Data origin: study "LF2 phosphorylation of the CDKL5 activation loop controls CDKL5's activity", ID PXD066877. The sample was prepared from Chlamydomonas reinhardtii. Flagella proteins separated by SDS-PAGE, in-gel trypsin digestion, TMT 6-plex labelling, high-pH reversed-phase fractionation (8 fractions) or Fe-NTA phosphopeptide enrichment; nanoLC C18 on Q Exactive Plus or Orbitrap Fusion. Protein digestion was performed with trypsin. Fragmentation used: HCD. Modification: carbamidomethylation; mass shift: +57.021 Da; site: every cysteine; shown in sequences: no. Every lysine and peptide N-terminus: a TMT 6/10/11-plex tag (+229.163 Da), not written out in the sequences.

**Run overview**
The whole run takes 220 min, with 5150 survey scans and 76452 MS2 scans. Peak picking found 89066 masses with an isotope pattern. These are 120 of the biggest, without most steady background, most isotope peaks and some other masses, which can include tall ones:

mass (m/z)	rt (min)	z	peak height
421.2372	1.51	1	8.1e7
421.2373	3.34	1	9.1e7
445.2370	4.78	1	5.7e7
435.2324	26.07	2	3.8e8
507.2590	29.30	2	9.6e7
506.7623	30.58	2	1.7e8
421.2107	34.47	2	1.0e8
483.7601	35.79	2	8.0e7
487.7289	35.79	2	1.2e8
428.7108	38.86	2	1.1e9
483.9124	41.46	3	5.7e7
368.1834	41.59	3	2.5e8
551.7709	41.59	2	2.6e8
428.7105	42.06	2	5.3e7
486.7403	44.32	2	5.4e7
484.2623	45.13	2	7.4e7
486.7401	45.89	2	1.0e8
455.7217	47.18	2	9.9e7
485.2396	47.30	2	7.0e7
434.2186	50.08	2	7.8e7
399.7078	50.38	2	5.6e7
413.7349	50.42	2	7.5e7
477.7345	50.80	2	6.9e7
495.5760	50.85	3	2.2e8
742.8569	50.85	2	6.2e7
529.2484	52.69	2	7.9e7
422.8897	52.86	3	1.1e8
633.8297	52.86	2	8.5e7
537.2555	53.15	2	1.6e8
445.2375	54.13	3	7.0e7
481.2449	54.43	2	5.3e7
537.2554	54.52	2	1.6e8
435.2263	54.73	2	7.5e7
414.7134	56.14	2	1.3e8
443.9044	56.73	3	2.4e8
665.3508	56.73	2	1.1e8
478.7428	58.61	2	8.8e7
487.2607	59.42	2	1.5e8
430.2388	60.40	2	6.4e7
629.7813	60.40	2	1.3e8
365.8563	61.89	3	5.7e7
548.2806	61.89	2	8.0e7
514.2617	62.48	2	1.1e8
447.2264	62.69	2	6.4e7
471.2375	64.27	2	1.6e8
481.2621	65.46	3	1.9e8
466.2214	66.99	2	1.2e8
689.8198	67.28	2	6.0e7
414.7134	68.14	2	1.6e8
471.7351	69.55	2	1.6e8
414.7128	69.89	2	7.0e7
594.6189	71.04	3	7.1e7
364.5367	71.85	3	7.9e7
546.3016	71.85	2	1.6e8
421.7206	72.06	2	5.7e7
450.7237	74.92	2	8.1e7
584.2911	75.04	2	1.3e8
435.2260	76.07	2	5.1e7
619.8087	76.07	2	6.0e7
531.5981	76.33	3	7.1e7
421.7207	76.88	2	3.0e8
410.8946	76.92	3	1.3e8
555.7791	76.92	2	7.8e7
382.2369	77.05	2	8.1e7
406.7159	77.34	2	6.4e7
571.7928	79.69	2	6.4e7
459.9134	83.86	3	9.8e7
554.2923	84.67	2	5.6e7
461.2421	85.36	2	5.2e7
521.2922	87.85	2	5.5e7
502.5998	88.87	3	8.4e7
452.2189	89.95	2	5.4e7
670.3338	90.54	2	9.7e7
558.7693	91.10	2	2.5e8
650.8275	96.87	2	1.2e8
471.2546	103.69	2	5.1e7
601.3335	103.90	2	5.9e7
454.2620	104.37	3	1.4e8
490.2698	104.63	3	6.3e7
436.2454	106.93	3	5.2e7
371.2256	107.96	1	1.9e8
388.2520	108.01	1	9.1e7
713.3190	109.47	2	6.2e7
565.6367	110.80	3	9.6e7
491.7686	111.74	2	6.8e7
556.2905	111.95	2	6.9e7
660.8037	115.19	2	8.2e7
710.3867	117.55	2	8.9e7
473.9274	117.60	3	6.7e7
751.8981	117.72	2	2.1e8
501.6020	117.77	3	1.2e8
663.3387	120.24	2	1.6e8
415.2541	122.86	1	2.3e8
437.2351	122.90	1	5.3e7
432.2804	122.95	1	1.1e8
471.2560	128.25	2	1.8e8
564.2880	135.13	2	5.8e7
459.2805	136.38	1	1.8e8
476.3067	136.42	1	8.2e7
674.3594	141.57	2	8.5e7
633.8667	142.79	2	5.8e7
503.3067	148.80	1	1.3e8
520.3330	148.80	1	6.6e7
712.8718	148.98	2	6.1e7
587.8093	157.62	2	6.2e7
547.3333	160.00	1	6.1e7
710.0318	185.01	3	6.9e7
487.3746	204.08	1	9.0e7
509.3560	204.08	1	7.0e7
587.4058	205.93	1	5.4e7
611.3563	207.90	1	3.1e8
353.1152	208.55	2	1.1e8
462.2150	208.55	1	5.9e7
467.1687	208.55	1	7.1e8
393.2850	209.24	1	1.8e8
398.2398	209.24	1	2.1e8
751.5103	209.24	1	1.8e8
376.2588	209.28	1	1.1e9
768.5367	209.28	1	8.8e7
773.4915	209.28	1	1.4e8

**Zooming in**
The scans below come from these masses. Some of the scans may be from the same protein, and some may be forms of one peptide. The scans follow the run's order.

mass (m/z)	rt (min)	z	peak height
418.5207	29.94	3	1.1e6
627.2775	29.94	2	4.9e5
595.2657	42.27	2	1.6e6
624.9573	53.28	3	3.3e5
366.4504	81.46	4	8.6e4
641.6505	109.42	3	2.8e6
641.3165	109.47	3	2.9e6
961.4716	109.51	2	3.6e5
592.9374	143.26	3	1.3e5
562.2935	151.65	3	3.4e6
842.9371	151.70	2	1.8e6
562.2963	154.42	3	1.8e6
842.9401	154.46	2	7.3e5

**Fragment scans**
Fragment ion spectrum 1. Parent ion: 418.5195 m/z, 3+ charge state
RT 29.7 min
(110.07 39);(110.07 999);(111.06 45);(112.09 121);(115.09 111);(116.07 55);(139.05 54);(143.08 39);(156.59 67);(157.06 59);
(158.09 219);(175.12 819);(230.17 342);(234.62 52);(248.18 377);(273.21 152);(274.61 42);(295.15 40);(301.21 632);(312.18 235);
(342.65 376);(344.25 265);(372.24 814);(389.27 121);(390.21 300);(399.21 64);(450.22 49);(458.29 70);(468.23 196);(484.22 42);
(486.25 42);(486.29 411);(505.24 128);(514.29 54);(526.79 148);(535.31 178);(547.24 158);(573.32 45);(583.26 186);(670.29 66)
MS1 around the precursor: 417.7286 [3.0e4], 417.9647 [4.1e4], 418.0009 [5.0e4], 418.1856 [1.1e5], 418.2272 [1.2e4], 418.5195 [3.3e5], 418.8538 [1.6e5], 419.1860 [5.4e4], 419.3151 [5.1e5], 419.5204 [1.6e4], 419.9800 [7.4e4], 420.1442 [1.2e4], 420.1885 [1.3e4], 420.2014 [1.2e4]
Best match: AANSDS(ph)SHR
Assignment confidence: 95%
Source protein: Phospholipid-transporting ATPase (CHLRE_12g536050v5, A0A2K3D566)
Annotation:
mz,ion
110.07,Imm-H
112.09,Imm-R-NH3
156.59,y2^2
158.09,y1-NH3
175.12,y1
230.17,tag ion
234.62,y4-H3PO4^2
273.21,a1
295.15,y2-NH3
301.21,b1
312.18,y2
344.25,a2
372.24,b2
399.21,y3
458.29,a3
468.23,y4-H3PO4
486.29,b3
573.32,b4
583.26,y5-H3PO4
670.29,y6-H3PO4

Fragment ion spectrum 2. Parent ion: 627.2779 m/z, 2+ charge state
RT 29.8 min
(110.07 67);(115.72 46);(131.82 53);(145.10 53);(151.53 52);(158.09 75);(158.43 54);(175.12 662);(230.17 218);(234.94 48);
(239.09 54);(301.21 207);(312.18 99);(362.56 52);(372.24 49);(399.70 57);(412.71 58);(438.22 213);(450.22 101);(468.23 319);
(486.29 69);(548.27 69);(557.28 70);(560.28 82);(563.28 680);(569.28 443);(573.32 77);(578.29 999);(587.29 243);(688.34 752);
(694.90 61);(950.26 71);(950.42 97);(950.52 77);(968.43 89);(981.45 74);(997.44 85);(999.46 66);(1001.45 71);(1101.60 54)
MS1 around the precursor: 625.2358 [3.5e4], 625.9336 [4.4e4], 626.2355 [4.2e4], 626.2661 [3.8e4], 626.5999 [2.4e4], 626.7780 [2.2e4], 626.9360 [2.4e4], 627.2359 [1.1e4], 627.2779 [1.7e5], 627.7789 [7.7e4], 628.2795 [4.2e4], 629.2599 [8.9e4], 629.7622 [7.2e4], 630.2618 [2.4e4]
The same neutral mass as scan 1, in a different charge state and at about the same time. A modification may sit on another residue here, which would move the fragments between the two sites. The peaks in common include that scan's b1, b2, b3, b4, y1 and y2.
Best match: AANSDSS(ph)HR
Assignment confidence: 55%
Alternatives: AANSDS(ph)SHR (45%)
Source protein: Phospholipid-transporting ATPase (CHLRE_12g536050v5, A0A2K3D566)
Annotation (top candidate):
mz,ion
110.07,Imm-H
158.09,y1-NH3
175.12,y1
230.17,tag ion
301.21,b1
312.18,y2
372.24,b2
468.23,y4-H3PO4
486.29,b3
573.32,b4
578.29,parent-H3PO4^2
688.34,b5

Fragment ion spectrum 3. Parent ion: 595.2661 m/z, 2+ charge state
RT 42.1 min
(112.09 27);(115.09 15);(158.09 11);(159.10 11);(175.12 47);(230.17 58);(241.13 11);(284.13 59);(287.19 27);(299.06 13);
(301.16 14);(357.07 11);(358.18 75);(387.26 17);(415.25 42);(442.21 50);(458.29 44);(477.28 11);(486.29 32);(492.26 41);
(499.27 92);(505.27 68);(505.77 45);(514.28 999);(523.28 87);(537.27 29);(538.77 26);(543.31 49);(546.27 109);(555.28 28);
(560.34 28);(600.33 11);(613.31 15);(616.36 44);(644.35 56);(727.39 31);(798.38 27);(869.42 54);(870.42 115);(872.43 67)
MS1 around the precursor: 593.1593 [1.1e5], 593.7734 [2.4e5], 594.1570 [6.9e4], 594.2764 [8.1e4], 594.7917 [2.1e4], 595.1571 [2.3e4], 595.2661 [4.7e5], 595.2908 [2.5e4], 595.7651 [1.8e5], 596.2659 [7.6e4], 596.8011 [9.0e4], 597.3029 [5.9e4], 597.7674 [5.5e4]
Best match: GQAGTM(ox)GS(ph)R
Assignment confidence: 98%
Source protein: Phospholipid-transporting ATPase (CHLRE_12g536050v5, A0A2K3D566)
Annotation:
mz,ion
112.09,Imm-R-NH3
158.09,y1-NH3
175.12,y1
230.17,tag ion
287.19,b1
301.16,y3-H3PO4
387.26,a2
415.25,b2
458.29,a3
486.29,b3
543.31,b4
546.27,parent-H3PO4^2
616.36,a5
644.35,b5
727.39,b6-CH4SO

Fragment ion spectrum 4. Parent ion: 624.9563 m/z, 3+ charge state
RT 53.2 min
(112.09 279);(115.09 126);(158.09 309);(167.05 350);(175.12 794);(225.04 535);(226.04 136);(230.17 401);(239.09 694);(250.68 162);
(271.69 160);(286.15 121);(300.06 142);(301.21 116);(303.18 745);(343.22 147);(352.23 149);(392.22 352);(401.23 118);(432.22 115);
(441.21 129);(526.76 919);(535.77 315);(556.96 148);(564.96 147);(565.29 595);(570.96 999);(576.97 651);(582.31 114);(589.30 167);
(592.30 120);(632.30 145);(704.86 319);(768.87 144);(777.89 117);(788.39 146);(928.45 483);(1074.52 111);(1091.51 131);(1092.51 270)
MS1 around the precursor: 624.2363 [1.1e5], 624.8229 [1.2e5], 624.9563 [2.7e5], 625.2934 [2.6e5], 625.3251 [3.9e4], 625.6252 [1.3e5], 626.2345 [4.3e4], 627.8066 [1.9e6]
Best match: RRS(ph)GDGM(ox)GVAEEQR
Assignment confidence: 99%
Source protein: SBP-type domain-containing protein (CHLRE_07g335150v5, A0A2K3DK76)
Annotation:
mz,ion
112.09,Imm-R-NH3
158.09,y1-NH3
175.12,y1
230.17,tag ion
271.69,b2^2
286.15,y2-NH3
303.18,y2
392.22,b5-H3PO4^2
432.22,y3
441.21,b5^2
592.30,parent-H3PO4^3
632.30,y5
788.39,y7
928.45,y9-CH4SO

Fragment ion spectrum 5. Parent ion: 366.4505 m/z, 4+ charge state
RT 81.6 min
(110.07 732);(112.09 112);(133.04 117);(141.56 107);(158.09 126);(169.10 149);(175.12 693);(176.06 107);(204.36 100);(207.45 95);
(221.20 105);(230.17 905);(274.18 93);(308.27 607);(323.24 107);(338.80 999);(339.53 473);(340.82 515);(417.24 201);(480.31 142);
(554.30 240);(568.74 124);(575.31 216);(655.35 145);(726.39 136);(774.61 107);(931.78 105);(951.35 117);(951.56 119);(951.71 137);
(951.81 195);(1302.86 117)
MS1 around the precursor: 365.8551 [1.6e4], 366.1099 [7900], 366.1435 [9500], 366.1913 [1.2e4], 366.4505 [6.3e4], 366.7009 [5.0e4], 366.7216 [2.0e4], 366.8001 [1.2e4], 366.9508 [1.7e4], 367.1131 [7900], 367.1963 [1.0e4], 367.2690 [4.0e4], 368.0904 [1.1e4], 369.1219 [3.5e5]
Best match: HICPATHIER
Assignment confidence: 99%
Source protein: Cytochrome b5 domain-containing protein 1 (CHLRE_09g403200v5, A0A2K3DCN8)
Annotation:
mz,ion
110.07,Imm-H
112.09,Imm-R-NH3
133.04,Imm-C(cam)
158.09,y1-NH3
175.12,y1
230.17,tag ion
417.24,y3
480.31,b2
554.30,y4
655.35,y5
726.39,y6

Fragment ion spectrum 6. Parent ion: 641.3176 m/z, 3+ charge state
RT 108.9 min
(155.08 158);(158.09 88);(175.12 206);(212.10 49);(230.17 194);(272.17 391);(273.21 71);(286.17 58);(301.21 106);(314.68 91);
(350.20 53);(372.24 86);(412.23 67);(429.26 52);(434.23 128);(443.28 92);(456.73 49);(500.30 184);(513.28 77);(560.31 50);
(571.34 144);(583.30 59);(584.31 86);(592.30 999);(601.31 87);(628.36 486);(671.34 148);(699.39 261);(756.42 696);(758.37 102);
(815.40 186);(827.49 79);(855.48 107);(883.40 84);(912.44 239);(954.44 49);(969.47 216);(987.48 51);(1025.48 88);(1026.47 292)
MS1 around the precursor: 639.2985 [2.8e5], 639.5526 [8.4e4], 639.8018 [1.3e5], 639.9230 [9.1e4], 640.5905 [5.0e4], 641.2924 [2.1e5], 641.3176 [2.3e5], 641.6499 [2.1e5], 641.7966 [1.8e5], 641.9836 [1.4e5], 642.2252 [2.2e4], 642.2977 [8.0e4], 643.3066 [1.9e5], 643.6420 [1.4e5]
Best match: AAAGAGAGVGPGSSATAS(ph)PR
Assignment confidence: 98%
Source protein: Phospholipid-transporting ATPase (CHLRE_12g536050v5, A0A2K3D566)
Annotation:
mz,ion
155.08,internal GP
158.09,y1-NH3
175.12,y1
212.10,internal GPG
230.17,tag ion
272.17,y2
273.21,a1
301.21,b1
372.24,b2
412.23,y4-H3PO4
443.28,b3
456.73,y10-H3PO4^2
500.30,b4
513.28,y5-H3PO4
571.34,b5
584.31,y6-H3PO4
628.36,b6
671.34,y7-H3PO4
699.39,b7
756.42,b8
758.37,y8-H3PO4
815.40,y9-H3PO4
827.49,a9
855.48,b9
912.44,y10-H3PO4
969.47,y11-H3PO4

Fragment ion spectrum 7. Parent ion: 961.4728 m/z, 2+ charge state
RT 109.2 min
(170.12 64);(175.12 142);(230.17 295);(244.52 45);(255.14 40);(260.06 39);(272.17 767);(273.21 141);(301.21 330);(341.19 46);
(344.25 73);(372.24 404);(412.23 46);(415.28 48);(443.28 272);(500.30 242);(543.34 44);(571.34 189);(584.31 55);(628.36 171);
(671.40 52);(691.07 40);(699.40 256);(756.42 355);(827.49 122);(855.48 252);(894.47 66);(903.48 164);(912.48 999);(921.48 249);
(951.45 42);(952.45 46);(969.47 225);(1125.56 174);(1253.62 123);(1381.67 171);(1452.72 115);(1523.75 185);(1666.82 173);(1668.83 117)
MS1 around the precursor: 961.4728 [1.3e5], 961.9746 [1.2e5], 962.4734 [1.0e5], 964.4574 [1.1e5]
Same neutral mass as scan 6, in a different charge state and at about the same time. The peaks in common include scan 6's b4, b5, b6, b7, b8, b9, y1 and y2.
Best match: AAAGAGAGVGPGSSATAS(ph)PR
Assignment confidence: 99%
Source protein: Phospholipid-transporting ATPase (CHLRE_12g536050v5, A0A2K3D566)
Annotation:
mz,ion
175.12,y1
230.17,tag ion
255.14,y2-NH3
272.17,y2
273.21,a1
301.21,b1
341.19,y3-H3PO4
344.25,a2
372.24,b2
412.23,y4-H3PO4
415.28,a3
443.28,b3
500.30,b4
543.34,a5
571.34,b5
584.31,y6-H3PO4
628.36,b6
671.40,a7
699.40,b7
756.42,b8
827.49,a9
855.48,b9
912.48,parent-H3PO4^2
952.45,parent-H2O^2
969.47,y11-H3PO4
1125.56,y13-H3PO4
1253.62,y15-H3PO4
1381.67,y17-H3PO4
1452.72,y18-H3PO4
1523.75,y19-H3PO4

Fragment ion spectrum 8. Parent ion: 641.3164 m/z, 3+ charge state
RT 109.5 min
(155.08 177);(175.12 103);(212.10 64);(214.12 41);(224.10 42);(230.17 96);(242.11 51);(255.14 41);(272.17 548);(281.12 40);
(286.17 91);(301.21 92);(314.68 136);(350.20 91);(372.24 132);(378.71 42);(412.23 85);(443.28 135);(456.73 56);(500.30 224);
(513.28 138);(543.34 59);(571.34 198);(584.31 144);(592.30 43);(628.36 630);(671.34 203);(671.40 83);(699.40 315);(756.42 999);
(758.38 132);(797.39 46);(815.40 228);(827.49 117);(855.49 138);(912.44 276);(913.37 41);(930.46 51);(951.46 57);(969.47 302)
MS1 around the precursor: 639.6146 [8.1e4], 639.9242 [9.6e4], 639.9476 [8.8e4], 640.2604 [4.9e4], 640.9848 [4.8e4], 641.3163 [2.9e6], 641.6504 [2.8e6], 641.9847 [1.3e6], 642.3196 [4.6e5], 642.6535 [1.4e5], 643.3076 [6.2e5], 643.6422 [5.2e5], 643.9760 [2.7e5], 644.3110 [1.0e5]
The same precursor as scan 6. The peaks in common include scan 6's b4, b5, b6, b7, b8, b9, y1 and y2.
Best match: AAAGAGAGVGPGSSATAS(ph)PR
Assignment confidence: 98%
Source protein: Phospholipid-transporting ATPase (CHLRE_12g536050v5, A0A2K3D566)
Annotation:
mz,ion
155.08,internal GP
175.12,y1
212.10,internal GPG
214.12,internal GVG
224.10,internal PGS-H2O
230.17,tag ion
242.11,internal PGS
255.14,y2-NH3
272.17,y2
301.21,b1
372.24,b2
412.23,y4-H3PO4
443.28,b3
456.73,y10-H3PO4^2
500.30,b4
513.28,y5-H3PO4
543.34,a5
571.34,b5
584.31,y6-H3PO4
628.36,b6
671.34,y7-H3PO4
671.40,a7
699.40,b7
756.42,b8
758.38,y8-H3PO4
815.40,y9-H3PO4
827.49,a9
855.49,b9
913.37,y9
969.47,y11-H3PO4

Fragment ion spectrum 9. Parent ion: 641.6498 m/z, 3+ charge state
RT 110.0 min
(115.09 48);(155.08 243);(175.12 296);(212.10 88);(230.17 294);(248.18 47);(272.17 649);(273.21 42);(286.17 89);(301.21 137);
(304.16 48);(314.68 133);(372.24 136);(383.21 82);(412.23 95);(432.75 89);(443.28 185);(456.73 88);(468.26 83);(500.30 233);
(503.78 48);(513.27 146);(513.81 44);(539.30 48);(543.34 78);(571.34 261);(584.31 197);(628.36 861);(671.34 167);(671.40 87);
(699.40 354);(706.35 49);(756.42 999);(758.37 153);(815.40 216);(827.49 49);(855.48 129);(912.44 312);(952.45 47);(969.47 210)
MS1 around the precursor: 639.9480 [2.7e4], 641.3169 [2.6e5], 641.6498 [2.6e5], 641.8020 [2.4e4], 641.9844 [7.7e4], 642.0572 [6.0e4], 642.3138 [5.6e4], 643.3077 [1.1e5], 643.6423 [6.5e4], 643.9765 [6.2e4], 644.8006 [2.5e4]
Best match: AAAGAGAGVGPGSSATAS(ph)PR selected as M+1
Assignment confidence: 98%
Source protein: Phospholipid-transporting ATPase (CHLRE_12g536050v5, A0A2K3D566)
Annotation:
mz,ion
155.08,internal GP
175.12,y1
212.10,internal GPG
230.17,tag ion
272.17,y2
273.21,a1
301.21,b1
372.24,b2
412.23,y4-H3PO4
443.28,b3
456.73,y10-H3PO4^2
500.30,b4
513.27,y5-H3PO4
543.34,a5
571.34,b5
584.31,y6-H3PO4
628.36,b6
671.34,y7-H3PO4
671.40,a7
699.40,b7
756.42,b8
758.37,y8-H3PO4
815.40,y9-H3PO4
827.49,a9
855.48,b9
912.44,y10-H3PO4
969.47,y11-H3PO4

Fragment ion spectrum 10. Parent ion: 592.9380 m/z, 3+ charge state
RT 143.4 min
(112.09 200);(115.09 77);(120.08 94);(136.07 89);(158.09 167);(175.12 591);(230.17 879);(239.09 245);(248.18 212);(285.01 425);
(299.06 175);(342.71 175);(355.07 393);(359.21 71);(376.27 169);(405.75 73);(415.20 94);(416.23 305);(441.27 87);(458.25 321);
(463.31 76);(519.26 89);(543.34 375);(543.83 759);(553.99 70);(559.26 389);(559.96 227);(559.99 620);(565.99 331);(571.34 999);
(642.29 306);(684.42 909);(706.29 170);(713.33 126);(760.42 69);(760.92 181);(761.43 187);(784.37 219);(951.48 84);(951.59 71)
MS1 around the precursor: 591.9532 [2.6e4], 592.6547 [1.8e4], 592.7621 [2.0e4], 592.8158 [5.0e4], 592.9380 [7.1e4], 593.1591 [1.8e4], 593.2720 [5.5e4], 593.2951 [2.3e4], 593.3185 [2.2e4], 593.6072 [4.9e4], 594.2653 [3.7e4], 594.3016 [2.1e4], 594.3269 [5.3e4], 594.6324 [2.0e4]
Best match: GGGGLLM(ox)AAM(ox)GSGS(ph)NR
Assignment confidence: 55%
Alternatives: GGGGLLM(ox)AAM(ox)GS(ph)GSNR (35%)
Source protein: Phospholipid-transporting ATPase (CHLRE_12g536050v5, A0A2K3D566)
Annotation (top candidate):
mz,ion
112.09,Imm-R-NH3
158.09,y1-NH3
175.12,y1
230.17,tag ion
415.20,y4-H3PO4
458.25,b4
543.34,a5
559.26,y6-H3PO4
571.34,b5
684.42,b6
706.29,y7-H3PO4

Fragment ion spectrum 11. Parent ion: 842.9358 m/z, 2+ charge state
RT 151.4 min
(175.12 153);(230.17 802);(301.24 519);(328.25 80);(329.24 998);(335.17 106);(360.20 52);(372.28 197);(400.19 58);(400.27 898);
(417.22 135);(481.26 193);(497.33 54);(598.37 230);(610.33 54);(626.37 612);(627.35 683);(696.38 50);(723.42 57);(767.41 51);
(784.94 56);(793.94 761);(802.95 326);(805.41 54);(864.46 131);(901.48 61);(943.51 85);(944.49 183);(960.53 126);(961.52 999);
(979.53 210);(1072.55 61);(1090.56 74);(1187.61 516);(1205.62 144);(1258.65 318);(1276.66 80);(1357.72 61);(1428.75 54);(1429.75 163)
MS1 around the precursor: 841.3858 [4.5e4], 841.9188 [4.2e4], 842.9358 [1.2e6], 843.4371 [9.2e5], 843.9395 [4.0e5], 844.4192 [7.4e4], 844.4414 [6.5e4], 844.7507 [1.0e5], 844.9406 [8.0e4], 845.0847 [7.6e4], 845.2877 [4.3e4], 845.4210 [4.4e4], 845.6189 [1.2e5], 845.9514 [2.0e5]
Best match: VAPEPPAS(ph)PLGGGAR
Assignment confidence: 99%
Source protein: Phospholipid-transporting ATPase (CHLRE_12g536050v5, A0A2K3D566)
Annotation:
mz,ion
175.12,y1
230.17,tag ion
301.24,a1
329.24,b1
360.20,y4
372.28,a2
400.19,y5-NH3
400.27,b2
417.22,y5
481.26,y11-H3PO4^2
497.33,b3
598.37,a4
610.33,y7-NH3
626.37,b4
627.35,y7
696.38,y8-H3PO4
723.42,b5
767.41,y9-H3PO4
793.94,parent-H3PO4^2
864.46,y10-H3PO4
960.53,b8-H3PO4
961.52,y11-H3PO4
1090.56,y12-H3PO4
1187.61,y13-H3PO4
1258.65,y14-H3PO4

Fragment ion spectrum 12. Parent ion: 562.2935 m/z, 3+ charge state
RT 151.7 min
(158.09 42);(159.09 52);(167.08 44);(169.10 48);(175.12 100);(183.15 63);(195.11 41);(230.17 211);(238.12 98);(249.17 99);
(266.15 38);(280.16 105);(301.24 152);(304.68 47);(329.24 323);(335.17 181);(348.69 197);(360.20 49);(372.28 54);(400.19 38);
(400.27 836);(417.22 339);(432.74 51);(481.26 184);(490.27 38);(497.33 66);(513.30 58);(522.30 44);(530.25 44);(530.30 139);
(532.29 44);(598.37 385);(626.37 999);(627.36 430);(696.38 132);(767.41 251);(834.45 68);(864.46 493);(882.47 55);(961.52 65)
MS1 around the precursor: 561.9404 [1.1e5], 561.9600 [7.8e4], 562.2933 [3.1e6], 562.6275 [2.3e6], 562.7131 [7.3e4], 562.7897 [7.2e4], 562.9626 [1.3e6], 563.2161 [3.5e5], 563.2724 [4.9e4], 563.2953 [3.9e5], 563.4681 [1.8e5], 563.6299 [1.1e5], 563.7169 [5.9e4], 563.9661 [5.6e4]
The same neutral mass as scan 11, in a different charge state and at about the same time. Recurring here: that scan's b1, b2, b3, b4, y1, y4, y5 and y7.
Best match: VAPEPPAS(ph)PLGGGAR
Assignment confidence: 99%
Source protein: Phospholipid-transporting ATPase (CHLRE_12g536050v5, A0A2K3D566)
Annotation:
mz,ion
158.09,y1-NH3
169.10,internal AP
175.12,y1
195.11,internal PP
230.17,tag ion
266.15,internal PPA
301.24,a1
329.24,b1
348.69,y8-H3PO4^2
360.20,y4
372.28,a2
400.19,y5-NH3
400.27,b2
417.22,y5
432.74,y10-H3PO4^2
481.26,y11-H3PO4^2
497.33,b3
530.25,y11^2
530.30,y6
598.37,a4
626.37,b4
627.36,y7
696.38,y8-H3PO4
767.41,y9-H3PO4
864.46,y10-H3PO4
961.52,y11-H3PO4

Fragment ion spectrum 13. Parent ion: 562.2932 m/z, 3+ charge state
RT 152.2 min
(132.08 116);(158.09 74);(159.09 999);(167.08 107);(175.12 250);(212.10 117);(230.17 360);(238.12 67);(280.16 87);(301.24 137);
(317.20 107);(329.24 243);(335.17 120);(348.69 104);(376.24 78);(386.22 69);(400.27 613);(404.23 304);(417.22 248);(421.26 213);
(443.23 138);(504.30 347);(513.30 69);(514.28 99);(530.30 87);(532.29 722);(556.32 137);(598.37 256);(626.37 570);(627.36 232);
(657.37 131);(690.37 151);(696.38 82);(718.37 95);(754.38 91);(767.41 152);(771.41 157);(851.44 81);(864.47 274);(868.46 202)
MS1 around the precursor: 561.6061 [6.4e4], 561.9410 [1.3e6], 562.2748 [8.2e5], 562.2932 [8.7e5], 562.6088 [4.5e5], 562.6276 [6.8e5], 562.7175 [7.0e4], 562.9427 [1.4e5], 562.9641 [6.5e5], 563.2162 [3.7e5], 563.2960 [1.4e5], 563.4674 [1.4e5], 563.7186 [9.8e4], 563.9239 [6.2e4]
The same neutral mass as scan 11, at another charge. The peaks in common include that scan's b1, b2, b4, y1, y5 and y7.
Best match: VAPEPPAS(ph)PLGGGAR
Assignment confidence: 99%
Source protein: Phospholipid-transporting ATPase (CHLRE_12g536050v5, A0A2K3D566)
Annotation:
mz,ion
158.09,y1-NH3
175.12,y1
230.17,tag ion
301.24,a1
329.24,b1
348.69,y8-H3PO4^2
400.27,b2
417.22,y5
530.30,y6
598.37,a4
626.37,b4
627.36,y7
696.38,y8-H3PO4
767.41,y9-H3PO4
864.47,y10-H3PO4

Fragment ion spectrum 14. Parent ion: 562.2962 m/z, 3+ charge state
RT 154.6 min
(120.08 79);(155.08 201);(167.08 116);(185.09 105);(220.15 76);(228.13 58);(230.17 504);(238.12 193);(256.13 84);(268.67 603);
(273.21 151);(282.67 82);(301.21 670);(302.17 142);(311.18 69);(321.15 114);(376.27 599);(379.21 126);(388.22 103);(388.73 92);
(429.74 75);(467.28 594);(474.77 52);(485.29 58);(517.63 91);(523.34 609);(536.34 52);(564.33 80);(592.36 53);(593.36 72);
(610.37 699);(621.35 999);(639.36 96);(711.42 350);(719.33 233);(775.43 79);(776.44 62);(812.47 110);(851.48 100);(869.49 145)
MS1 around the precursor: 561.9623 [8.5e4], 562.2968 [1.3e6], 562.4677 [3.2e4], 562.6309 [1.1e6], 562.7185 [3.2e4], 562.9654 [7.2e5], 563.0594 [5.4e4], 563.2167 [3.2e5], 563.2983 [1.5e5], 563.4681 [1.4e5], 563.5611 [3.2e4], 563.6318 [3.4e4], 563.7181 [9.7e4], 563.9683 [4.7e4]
Best match: APS(ph)PGPGTTSFK
Assignment confidence: 99%
Source protein: Uncharacterized protein (CHLRE_14g631650v5, A0A2K3CYS3)
Annotation:
mz,ion
120.08,Imm-F
155.08,internal PG
230.17,tag ion
238.12,internal PGT-H2O
256.13,internal PGT
273.21,a1
301.21,b1
376.27,y1
467.28,b3-H3PO4
474.77,y7-H2O^2
523.34,y2
564.33,b4-H3PO4
592.36,y3-H2O
610.37,y3
621.35,b5-H3PO4
711.42,y4
719.33,b5
775.43,b7-H3PO4
812.47,y5
851.48,y6-H2O
869.49,y6

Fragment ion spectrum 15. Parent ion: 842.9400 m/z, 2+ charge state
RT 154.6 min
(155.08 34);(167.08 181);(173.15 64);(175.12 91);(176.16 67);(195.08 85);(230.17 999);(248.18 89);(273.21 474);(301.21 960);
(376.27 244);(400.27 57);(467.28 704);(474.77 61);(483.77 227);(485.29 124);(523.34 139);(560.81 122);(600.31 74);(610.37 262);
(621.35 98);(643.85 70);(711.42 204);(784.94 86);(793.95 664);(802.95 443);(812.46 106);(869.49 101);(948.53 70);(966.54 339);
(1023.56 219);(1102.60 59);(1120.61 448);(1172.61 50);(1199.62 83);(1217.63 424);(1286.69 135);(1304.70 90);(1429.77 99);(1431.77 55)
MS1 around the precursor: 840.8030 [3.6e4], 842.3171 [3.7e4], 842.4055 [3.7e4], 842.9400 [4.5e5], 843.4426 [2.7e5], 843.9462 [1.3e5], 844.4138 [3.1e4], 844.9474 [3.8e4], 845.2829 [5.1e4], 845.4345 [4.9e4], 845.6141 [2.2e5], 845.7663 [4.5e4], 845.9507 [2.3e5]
Same neutral mass as scan 14, in a different charge state and at about the same time. The peaks in common include that scan's b1, y1, y2, y3, y4, y5 and y6.
Best match: APS(ph)PGPGTTSFK
Assignment confidence: 99%
Source protein: Uncharacterized protein (CHLRE_14g631650v5, A0A2K3CYS3)
Annotation:
mz,ion
155.08,internal PG
230.17,tag ion
273.21,a1
301.21,b1
376.27,y1
467.28,b3-H3PO4
474.77,y7-H2O^2
483.77,y7^2
523.34,y2
560.81,y9^2
610.37,y3
621.35,b5-H3PO4
643.85,y11-H3PO4^2
711.42,y4
793.95,parent-H3PO4^2
812.46,y5
869.49,y6
948.53,y7-H2O
966.54,y7
1023.56,y8
1102.60,y9-H2O
1120.61,y9
1286.69,y11-H3PO4

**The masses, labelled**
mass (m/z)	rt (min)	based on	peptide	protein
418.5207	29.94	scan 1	AANSDS(ph)SHR	Phospholipid-transporting ATPase (A0A2K3D566)
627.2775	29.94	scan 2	AANSDSS(ph)HR (site uncertain)	Phospholipid-transporting ATPase (A0A2K3D566)
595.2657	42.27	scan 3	GQAGTM(ox)GS(ph)R	Phospholipid-transporting ATPase (A0A2K3D566)
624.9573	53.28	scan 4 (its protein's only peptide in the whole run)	RRS(ph)GDGM(ox)GVAEEQR	SBP-type domain-containing protein (A0A2K3DK76) (rests on one peptide)
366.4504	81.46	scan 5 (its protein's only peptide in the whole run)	HICPATHIER	Cytochrome b5 domain-containing protein 1 (A0A2K3DCN8) (rests on one peptide)
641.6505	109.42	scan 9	AAAGAGAGVGPGSSATAS(ph)PR selected as M+1	Phospholipid-transporting ATPase (A0A2K3D566)
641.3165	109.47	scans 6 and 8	AAAGAGAGVGPGSSATAS(ph)PR	Phospholipid-transporting ATPase (A0A2K3D566)
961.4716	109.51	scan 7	AAAGAGAGVGPGSSATAS(ph)PR	Phospholipid-transporting ATPase (A0A2K3D566)
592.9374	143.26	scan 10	GGGGLLM(ox)AAM(ox)GSGS(ph)NR (site uncertain)	Phospholipid-transporting ATPase (A0A2K3D566)
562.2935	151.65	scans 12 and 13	VAPEPPAS(ph)PLGGGAR	Phospholipid-transporting ATPase (A0A2K3D566)
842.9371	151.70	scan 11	VAPEPPAS(ph)PLGGGAR	Phospholipid-transporting ATPase (A0A2K3D566)
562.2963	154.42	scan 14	APS(ph)PGPGTTSFK	Uncharacterized protein (A0A2K3CYS3)
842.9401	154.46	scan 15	APS(ph)PGPGTTSFK	Uncharacterized protein (A0A2K3CYS3)

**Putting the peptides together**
- Scans 1, 2, 3, 6, 7, 8, 9, 10, 11, 12 and 13: 5 peptides of Phospholipid-transporting ATPase (CHLRE_12g536050v5, A0A2K3D566). These scans cover residues 1253-1261, 1284-1314, 1581-1600 and 1608-1616 of its 1667 residues.